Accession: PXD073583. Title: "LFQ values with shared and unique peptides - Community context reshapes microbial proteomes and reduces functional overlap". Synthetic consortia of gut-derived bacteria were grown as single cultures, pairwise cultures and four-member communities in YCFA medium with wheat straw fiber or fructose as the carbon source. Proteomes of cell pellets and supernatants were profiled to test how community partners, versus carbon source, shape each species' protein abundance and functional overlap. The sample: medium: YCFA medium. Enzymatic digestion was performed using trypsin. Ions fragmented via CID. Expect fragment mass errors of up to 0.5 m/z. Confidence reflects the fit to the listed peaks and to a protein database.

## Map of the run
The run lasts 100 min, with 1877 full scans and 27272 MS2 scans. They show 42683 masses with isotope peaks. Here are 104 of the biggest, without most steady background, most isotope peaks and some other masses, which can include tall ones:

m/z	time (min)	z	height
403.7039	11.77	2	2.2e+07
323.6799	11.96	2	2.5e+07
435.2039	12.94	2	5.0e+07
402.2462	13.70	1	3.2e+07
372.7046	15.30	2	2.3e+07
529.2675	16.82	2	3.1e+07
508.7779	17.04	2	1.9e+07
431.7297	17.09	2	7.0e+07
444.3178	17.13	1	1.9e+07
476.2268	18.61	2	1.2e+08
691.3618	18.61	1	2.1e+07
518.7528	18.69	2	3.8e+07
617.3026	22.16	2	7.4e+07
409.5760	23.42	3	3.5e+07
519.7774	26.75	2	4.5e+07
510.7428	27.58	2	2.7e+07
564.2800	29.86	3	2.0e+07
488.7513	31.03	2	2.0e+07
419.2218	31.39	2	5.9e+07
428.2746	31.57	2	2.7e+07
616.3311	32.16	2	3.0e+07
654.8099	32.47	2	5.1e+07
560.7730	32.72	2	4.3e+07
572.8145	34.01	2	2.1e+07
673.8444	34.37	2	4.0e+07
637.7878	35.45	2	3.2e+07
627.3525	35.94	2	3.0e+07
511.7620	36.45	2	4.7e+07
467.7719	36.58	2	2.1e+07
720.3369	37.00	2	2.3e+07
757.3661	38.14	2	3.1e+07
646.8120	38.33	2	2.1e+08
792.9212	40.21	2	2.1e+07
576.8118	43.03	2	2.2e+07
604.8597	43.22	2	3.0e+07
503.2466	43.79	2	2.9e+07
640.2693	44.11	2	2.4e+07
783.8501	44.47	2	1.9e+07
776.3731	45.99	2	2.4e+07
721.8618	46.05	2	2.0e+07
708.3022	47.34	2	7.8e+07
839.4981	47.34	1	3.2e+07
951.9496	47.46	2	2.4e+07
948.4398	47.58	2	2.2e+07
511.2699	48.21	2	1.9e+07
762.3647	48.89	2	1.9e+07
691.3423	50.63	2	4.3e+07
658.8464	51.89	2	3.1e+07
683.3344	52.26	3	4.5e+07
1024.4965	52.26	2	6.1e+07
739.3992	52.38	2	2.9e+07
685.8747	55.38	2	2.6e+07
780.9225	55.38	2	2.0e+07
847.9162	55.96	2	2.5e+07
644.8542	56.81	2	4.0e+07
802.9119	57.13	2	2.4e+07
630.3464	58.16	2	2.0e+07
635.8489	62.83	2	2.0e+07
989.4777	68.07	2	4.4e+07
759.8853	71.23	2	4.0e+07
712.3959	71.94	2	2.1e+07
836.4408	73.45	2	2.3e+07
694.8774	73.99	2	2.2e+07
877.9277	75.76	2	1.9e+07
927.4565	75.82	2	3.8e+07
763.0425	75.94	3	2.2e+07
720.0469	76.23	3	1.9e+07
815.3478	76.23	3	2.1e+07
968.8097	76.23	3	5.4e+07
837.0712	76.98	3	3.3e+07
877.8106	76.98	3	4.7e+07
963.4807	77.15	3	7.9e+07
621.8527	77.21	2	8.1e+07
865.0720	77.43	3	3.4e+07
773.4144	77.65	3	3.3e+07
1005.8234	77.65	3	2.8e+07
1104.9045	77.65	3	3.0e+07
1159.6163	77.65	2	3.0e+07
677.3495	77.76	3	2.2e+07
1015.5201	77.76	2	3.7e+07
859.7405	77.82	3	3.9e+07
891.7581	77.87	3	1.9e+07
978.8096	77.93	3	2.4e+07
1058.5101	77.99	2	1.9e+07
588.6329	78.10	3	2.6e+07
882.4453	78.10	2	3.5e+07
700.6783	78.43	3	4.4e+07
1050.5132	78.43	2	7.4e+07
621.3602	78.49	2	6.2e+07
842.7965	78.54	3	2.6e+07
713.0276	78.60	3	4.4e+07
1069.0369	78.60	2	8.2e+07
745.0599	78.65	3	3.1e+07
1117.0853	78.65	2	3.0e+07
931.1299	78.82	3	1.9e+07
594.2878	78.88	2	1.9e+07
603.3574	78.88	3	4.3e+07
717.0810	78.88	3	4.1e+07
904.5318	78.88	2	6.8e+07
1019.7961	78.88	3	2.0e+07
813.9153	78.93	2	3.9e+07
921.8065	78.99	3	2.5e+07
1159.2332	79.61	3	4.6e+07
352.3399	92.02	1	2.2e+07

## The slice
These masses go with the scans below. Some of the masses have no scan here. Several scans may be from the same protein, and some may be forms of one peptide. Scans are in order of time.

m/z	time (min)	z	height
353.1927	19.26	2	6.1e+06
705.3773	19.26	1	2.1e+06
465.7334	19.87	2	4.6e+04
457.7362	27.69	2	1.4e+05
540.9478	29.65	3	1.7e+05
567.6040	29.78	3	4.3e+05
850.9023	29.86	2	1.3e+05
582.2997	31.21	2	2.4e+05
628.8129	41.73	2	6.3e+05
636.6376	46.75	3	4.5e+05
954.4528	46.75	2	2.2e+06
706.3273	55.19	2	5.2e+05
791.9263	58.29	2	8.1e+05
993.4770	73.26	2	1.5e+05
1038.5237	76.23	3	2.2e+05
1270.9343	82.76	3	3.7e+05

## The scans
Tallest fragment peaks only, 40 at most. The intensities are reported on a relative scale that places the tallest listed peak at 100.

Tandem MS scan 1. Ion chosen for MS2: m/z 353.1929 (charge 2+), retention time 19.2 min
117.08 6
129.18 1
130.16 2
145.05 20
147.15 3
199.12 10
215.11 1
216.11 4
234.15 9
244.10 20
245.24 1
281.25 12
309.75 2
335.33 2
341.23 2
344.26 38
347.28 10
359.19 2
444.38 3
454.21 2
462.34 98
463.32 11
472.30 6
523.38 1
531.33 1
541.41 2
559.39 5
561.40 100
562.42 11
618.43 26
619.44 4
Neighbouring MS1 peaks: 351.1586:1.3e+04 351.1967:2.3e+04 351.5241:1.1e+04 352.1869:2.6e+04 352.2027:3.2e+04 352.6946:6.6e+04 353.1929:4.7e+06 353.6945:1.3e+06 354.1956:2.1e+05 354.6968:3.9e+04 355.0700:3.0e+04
Possible peptides:
* SGVDLSK | high
From: Oxaloacetate decarboxylase, alpha subunit (SAMN02745229_02299, A0A1M5ZJA4, Butyrivibrio fibrisolvens)
Fragment annotation:
ion	m/z
y1	147.15
y2	234.15
y3	347.28
y4	462.34
y5	561.40
y5^2	281.25
y6	618.43
b2	145.05
b3	244.10
b4	359.19
b5	472.30
b6	559.39
y1-H2O	129.18
b4-H2O	341.23
b6-H2O	541.41
a2	117.08
prec-H2O^2	344.26
y4 13C	463.32
y5 13C	562.42
y6 13C	619.44

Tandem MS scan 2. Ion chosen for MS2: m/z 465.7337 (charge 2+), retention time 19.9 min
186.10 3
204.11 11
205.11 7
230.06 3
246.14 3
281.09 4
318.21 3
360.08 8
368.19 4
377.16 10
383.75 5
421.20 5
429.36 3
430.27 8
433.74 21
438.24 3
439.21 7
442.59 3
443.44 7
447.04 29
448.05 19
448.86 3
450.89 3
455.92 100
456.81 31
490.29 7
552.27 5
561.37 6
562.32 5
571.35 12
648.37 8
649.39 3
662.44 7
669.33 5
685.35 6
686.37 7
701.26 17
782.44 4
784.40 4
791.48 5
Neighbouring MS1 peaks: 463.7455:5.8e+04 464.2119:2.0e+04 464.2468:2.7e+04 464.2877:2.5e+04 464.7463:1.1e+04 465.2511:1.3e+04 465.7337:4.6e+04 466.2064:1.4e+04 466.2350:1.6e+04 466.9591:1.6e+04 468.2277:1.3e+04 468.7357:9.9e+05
Possible peptides:
* PM(ox)DPEVVK | high
From: Oxaloacetate decarboxylase, alpha subunit (SAMN02745229_02299, A0A1M5ZJA4, Butyrivibrio fibrisolvens)
Fragment annotation:
ion	m/z
y2	246.14
y5	571.35
y6	686.37
b3	360.08
b6	685.35
b7	784.40
y6-NH3	669.33
b4-H2O	439.21

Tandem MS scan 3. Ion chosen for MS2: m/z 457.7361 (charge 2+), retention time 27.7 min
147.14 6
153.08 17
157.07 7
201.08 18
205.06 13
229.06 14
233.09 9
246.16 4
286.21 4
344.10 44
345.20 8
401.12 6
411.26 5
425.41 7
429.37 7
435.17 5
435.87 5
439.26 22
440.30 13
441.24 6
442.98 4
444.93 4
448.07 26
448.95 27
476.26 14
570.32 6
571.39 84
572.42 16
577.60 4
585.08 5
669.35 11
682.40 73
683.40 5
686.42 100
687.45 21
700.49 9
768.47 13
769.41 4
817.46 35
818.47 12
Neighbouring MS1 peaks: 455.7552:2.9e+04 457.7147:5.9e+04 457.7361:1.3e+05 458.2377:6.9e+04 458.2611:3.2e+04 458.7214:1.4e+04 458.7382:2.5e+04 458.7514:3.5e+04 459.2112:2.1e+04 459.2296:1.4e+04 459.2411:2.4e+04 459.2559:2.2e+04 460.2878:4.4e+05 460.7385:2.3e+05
Compared with scan 2, the neutral mass is about 16.00 Da lighter. Shared peaks include that scan's y2, y5 and y6. Moved by the same mass: scan 2's b3 to 344.10, b6 to 669.35, b7 to 768.47.
Possible peptides:
* PMDPEVVK | high
From: Oxaloacetate decarboxylase, alpha subunit (SAMN02745229_02299, A0A1M5ZJA4, Butyrivibrio fibrisolvens)
Fragment annotation:
ion	m/z
y1	147.14
y2	246.16
y5	571.39
y5^2	286.21
y6	686.42
y7	817.46
b2	229.06
b3	344.10
b4	441.24
b5	570.32
b6	669.35
b7	768.47
a2	201.08
prec-H2O^2	448.95
y5 13C	572.42
y6 13C	687.45
b7 13C	769.41
y7 13C	818.47

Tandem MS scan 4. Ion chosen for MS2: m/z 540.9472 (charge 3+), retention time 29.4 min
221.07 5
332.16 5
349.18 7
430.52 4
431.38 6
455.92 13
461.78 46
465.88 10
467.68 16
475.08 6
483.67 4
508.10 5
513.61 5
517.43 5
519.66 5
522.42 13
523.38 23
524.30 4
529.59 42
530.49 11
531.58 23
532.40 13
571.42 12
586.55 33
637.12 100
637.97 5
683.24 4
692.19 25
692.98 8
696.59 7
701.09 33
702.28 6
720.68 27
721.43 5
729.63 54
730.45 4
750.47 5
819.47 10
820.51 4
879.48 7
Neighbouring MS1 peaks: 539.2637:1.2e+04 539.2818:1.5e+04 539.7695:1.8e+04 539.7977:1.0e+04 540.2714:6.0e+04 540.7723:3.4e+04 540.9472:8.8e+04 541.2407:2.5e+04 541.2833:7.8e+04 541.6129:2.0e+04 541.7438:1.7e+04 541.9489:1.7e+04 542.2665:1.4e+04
Possible peptides:
* YGQTIKPM(ox)DPEVVK | high
From: Oxaloacetate decarboxylase, alpha subunit (SAMN02745229_02299, A0A1M5ZJA4, Butyrivibrio fibrisolvens)
Fragment annotation:
ion	m/z
y5	571.42
y8^2	465.88
y9^2	529.59
y10^2	586.55
y11^2	637.12
y12^2	701.09
y12^3	467.68
y13^2	729.63
b2	221.07
b3	349.18
b3-NH3	332.16
y12-H2O^2 or y12-NH3^2	692.19

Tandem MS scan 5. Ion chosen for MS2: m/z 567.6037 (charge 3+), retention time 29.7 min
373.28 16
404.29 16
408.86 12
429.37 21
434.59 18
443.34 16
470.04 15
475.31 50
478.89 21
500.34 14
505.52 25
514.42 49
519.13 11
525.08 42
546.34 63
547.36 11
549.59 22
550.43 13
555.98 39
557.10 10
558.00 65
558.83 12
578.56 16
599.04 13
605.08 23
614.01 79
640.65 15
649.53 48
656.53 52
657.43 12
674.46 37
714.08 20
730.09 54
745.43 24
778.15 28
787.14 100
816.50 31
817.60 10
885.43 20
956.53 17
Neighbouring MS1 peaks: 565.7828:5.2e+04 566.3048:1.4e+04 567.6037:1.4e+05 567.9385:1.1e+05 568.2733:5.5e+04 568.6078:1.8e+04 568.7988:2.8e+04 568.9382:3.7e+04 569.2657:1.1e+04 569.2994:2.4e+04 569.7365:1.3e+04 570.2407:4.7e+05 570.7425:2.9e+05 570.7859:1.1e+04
Possible peptides:
* GANFDGHSVAAQAAEQK | high
From: UDP-N-acetylmuramoyl-L-alanyl-D-glutamate--2,6-diaminopimelate ligase (murE, A0A1M6EX49, Butyrivibrio fibrisolvens)
Fragment annotation:
ion	m/z
y3	404.29
y4	475.31
y5	546.34
y6	674.46
y7	745.43
y8	816.50
y8^2	408.86
y12^2	599.04
y13^2	656.53
y14^2	730.09
y15^2	787.14
y15^3	525.08
b9	885.43
b9^2	443.34
b10	956.53
b10^2	478.89
b11^2	514.42
b12^2	578.56
b13^2	614.01
b14^2	649.53
b15^2	714.08
b11-H2O^2	505.52
b13-H2O^2	605.08
y7^2 or b4-NH3	373.28
b16^2 or y15-H2O^2	778.15
y5 13C	547.36
y8 13C	817.60

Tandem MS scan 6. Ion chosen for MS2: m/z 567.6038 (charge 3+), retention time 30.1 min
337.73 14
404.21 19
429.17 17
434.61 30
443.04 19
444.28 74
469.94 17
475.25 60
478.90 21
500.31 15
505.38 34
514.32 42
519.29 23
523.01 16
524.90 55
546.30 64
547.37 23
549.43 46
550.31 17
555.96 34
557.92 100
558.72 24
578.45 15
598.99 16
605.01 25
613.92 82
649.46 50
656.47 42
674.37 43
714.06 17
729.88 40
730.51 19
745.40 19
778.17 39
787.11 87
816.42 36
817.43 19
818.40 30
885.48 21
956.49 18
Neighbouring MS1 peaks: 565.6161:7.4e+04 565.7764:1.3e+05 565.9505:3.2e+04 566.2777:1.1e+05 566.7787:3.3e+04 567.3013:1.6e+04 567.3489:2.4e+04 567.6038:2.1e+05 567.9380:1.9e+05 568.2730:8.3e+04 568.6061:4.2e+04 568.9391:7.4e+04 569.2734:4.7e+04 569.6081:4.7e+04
Same precursor as scan 5 and at about the same time. Shared peaks include that scan's y6, y7, y8, y12^2, y13^2, y14^2, y15^2 and y15^3.
Possible peptides:
* GANFDGHSVAAQAAEQK | high
From: UDP-N-acetylmuramoyl-L-alanyl-D-glutamate--2,6-diaminopimelate ligase (murE, A0A1M6EX49, Butyrivibrio fibrisolvens)
Fragment annotation:
ion	m/z
y3	404.21
y4	475.25
y5	546.30
y6	674.37
y6^2	337.73
y7	745.40
y8	816.42
y12^2	598.99
y13^2	656.47
y14^2	729.88
y15^2	787.11
y15^3	524.90
b9	885.48
b10	956.49
b10^2	478.90
b11^2	514.32
b12^2	578.45
b13^2	613.92
b14^2	649.46
b15^2	714.06
b16^2	778.17
b10-H2O^2	469.94
b13-H2O^2	605.01
b11-H2O^2 or b5	505.38
y5 13C	547.37
y8 13C	817.43

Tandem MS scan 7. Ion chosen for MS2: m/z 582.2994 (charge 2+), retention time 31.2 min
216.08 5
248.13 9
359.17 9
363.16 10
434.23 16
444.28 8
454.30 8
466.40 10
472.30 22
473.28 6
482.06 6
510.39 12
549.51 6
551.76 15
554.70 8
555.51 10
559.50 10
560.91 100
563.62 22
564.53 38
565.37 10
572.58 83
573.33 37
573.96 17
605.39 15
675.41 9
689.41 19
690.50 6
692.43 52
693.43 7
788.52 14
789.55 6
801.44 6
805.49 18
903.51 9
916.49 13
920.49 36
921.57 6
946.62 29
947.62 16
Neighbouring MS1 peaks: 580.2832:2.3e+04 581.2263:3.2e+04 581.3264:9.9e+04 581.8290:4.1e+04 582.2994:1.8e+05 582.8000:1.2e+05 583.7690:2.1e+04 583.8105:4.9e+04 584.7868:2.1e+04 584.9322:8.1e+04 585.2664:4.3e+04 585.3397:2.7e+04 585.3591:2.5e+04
Relative to scan 1, this peptide measures about 458.21 Da heavier. Shared peaks include scan 1's b4 and b5. Shifted by that mass, divided by the ion's charge: that scan's y1 to 605.39 (y5 here), y2 to 692.43 (y6 here), y3 to 805.49 (y7 here), y4 to 920.49 (y8 here), y5^2 to 510.39 (y9^2 here).
Possible peptides:
* SGVDLSK(carb)ADTK | fairly high
From: Oxaloacetate decarboxylase, alpha subunit (SAMN02745229_02299, A0A1M5ZJA4, Butyrivibrio fibrisolvens)
Fragment annotation:
ion	m/z
y2	248.13
y3	363.16
y4	434.23
y5	605.39
y6	692.43
y7	805.49
y8	920.49
y9^2	510.39
b4	359.17
b5	472.30
b8	801.44
b9	916.49
y6-NH3	675.41
y7-NH3	788.52
y8-NH3	903.51
b5-H2O	454.30
a3	216.08
a5	444.28
b5 13C	473.28
y6 13C	693.43
y7-NH3 13C	789.55
y8 13C	921.57

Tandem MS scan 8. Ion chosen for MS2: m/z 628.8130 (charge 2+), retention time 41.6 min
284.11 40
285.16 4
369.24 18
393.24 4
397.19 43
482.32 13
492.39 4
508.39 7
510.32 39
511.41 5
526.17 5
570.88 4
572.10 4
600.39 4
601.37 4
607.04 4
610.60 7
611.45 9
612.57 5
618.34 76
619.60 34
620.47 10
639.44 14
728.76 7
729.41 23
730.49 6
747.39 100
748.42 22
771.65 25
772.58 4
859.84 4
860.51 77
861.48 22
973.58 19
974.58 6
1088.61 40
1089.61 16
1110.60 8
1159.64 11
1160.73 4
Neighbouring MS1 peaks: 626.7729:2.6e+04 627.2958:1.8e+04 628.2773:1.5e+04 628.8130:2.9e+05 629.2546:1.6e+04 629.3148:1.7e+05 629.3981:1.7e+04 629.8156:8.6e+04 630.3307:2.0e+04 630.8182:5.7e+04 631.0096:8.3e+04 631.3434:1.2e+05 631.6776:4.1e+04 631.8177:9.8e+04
Possible peptides:
* PADLIEPQMDK | high
From: Oxaloacetate decarboxylase, alpha subunit (SAMN02745229_02299, A0A1M5ZJA4, Butyrivibrio fibrisolvens)
Fragment annotation:
ion	m/z
y3	393.24
y5	618.34
y6	747.39
y7	860.51
y8	973.58
y9	1088.61
y10	1159.64
b3	284.11
b4	397.19
b5	510.32
b6	639.44
b10	1110.60
y5-H2O	600.39
y5-NH3	601.37
y6-H2O	729.41
b5-H2O	492.39
a4	369.24
a5	482.32
a6	611.45
prec-H2O^2	619.60
b5 13C	511.41
y6-H2O 13C	730.49
y6 13C	748.42
y7 13C	861.48
y8 13C	974.58
y9 13C	1089.61
y10 13C	1160.73

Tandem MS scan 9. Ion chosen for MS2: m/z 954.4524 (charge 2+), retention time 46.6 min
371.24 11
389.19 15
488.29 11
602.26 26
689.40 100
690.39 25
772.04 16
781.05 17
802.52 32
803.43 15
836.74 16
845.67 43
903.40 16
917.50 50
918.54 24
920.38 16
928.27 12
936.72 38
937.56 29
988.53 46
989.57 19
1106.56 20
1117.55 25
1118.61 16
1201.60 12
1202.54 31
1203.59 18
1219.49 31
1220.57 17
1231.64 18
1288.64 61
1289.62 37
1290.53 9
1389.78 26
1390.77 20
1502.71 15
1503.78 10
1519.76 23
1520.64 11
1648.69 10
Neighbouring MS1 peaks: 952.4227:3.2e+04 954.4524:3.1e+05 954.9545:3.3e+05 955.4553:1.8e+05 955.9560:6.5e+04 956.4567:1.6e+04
Possible peptides:
* AFEGNTGNEADISNVEIK | high
From: UDP-N-acetylmuramoyl-L-alanyl-D-glutamate--2,6-diaminopimelate ligase (murE, A0A1M6EX49, Butyrivibrio fibrisolvens)
Fragment annotation:
ion	m/z
y3	389.19
y4	488.29
y6	689.40
y7	802.52
y8	917.50
y9	988.53
y10	1117.55
y11	1231.64
y12	1288.64
y13	1389.78
y14	1503.78
y15^2	781.05
y16^2	845.67
b9	920.38
b11	1106.56
b12	1219.49
b15	1519.76
b16	1648.69
y3-H2O	371.24
y15-H2O^2	772.04
b6-H2O	602.26
b9-NH3	903.40
b12-H2O	1201.60
b12-NH3	1202.54
b15-NH3	1502.71
y6 13C	690.39
y7 13C	803.43
y8 13C	918.54
y9 13C	989.57
y10 13C	1118.61
b12-NH3 13C	1203.59
b12 13C	1220.57
y12 13C	1289.62
y13 13C	1390.77
b15 13C	1520.64

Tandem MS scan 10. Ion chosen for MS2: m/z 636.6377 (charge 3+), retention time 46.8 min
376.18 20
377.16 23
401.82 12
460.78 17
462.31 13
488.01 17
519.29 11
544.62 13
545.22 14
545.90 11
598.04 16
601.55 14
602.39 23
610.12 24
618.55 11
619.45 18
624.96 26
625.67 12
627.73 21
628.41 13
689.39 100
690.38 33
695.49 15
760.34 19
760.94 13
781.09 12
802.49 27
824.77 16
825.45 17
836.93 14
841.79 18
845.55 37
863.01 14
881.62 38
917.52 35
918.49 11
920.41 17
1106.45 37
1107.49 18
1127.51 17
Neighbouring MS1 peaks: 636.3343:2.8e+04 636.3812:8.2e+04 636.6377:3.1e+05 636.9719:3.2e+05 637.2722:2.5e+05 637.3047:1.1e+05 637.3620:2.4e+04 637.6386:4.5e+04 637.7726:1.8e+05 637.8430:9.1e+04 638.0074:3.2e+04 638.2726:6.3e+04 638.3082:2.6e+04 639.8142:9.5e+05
Same neutral mass as scan 9, in a different charge state and at about the same time. Shared peaks include that scan's b9, b11, y6, y7, y8, y15^2 and y16^2.
Possible peptides:
* AFEGNTGNEADISNVEIK | high
From: UDP-N-acetylmuramoyl-L-alanyl-D-glutamate--2,6-diaminopimelate ligase (murE, A0A1M6EX49, Butyrivibrio fibrisolvens)
Fragment annotation:
ion	m/z
y5	602.39
y6	689.39
y7	802.49
y7^2	401.82
y8	917.52
y13^2	695.49
y15^2	781.09
y16^2	845.55
b5	519.29
b9	920.41
b9^2	460.78
b11	1106.45
b15^2	760.34
b16^2	824.77
b17^2	881.62
a4	377.16
y6 13C	690.38
y8 13C	918.49
b11 13C	1107.49

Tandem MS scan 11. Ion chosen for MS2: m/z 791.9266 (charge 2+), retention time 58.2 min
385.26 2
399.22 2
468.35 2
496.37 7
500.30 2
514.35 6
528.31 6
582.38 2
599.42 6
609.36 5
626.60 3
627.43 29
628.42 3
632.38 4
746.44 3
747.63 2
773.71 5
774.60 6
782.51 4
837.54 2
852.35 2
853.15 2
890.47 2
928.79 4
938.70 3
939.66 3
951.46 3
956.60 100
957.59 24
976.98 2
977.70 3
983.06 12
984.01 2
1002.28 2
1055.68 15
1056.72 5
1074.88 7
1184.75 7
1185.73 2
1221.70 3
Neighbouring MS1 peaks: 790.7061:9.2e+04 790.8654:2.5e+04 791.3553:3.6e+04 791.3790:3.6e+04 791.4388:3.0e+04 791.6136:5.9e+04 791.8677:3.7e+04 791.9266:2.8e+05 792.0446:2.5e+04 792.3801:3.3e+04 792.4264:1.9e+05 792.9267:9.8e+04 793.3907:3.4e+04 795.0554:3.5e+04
Possible peptides: no confident match

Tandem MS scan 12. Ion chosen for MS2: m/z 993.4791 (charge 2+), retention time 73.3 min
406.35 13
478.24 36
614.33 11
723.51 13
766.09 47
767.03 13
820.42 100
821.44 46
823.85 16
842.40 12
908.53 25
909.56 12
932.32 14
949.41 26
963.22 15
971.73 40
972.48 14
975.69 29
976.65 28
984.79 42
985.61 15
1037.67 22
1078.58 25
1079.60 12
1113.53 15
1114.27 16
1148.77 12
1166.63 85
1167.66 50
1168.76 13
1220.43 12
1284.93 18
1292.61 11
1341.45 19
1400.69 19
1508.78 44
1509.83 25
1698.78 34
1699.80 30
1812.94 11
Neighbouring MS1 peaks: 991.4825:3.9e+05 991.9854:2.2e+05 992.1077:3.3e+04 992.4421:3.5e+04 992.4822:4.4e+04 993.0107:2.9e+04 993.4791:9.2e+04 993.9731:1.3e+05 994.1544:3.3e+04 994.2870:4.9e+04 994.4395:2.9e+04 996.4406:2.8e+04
Possible peptides: unassigned

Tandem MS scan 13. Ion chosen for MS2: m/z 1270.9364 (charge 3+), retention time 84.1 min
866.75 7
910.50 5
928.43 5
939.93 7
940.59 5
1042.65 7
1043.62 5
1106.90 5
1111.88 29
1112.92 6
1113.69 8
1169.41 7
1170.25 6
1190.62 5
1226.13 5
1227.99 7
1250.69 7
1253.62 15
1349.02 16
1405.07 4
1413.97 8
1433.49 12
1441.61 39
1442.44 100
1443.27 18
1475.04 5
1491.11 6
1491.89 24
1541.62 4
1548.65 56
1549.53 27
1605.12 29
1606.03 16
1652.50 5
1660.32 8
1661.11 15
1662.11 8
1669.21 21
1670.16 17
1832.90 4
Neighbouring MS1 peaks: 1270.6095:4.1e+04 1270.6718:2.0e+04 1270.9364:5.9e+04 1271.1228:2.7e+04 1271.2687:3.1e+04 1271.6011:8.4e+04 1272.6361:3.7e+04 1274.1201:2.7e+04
Possible peptides: unidentified

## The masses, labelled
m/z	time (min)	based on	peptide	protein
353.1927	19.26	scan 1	SGVDLSK	Oxaloacetate decarboxylase, alpha subunit (A0A1M5ZJA4)
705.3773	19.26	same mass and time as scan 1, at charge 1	SGVDLSK	Oxaloacetate decarboxylase, alpha subunit (A0A1M5ZJA4)
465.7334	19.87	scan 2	PM(ox)DPEVVK	Oxaloacetate decarboxylase, alpha subunit (A0A1M5ZJA4)
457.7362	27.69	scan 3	PMDPEVVK	Oxaloacetate decarboxylase, alpha subunit (A0A1M5ZJA4)
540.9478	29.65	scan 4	YGQTIKPM(ox)DPEVVK	Oxaloacetate decarboxylase, alpha subunit (A0A1M5ZJA4)
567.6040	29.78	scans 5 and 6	GANFDGHSVAAQAAEQK	murE
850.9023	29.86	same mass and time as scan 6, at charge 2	GANFDGHSVAAQAAEQK	murE
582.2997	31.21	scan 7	SGVDLSK(carb)ADTK	Oxaloacetate decarboxylase, alpha subunit (A0A1M5ZJA4)
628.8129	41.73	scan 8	PADLIEPQMDK	Oxaloacetate decarboxylase, alpha subunit (A0A1M5ZJA4)
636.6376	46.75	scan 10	AFEGNTGNEADISNVEIK	murE
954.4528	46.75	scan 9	AFEGNTGNEADISNVEIK	murE
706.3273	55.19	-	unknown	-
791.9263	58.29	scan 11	unknown	-
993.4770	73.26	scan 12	unknown	-
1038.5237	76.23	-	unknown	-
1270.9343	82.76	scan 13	unknown	-

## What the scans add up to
- Scans 1, 2, 3, 4, 7 and 8: 5 peptides of Oxaloacetate decarboxylase, alpha subunit (SAMN02745229_02299, A0A1M5ZJA4, Butyrivibrio fibrisolvens). These scans cover residues 381-394, 407-417 and 454-464 of its 470 residues.
- Scans 5, 6, 9 and 10: 2 peptides of UDP-N-acetylmuramoyl-L-alanyl-D-glutamate--2,6-diaminopimelate ligase (murE, A0A1M6EX49, Butyrivibrio fibrisolvens). These scans cover residues 14-31 and 51-67 of its 495 residues.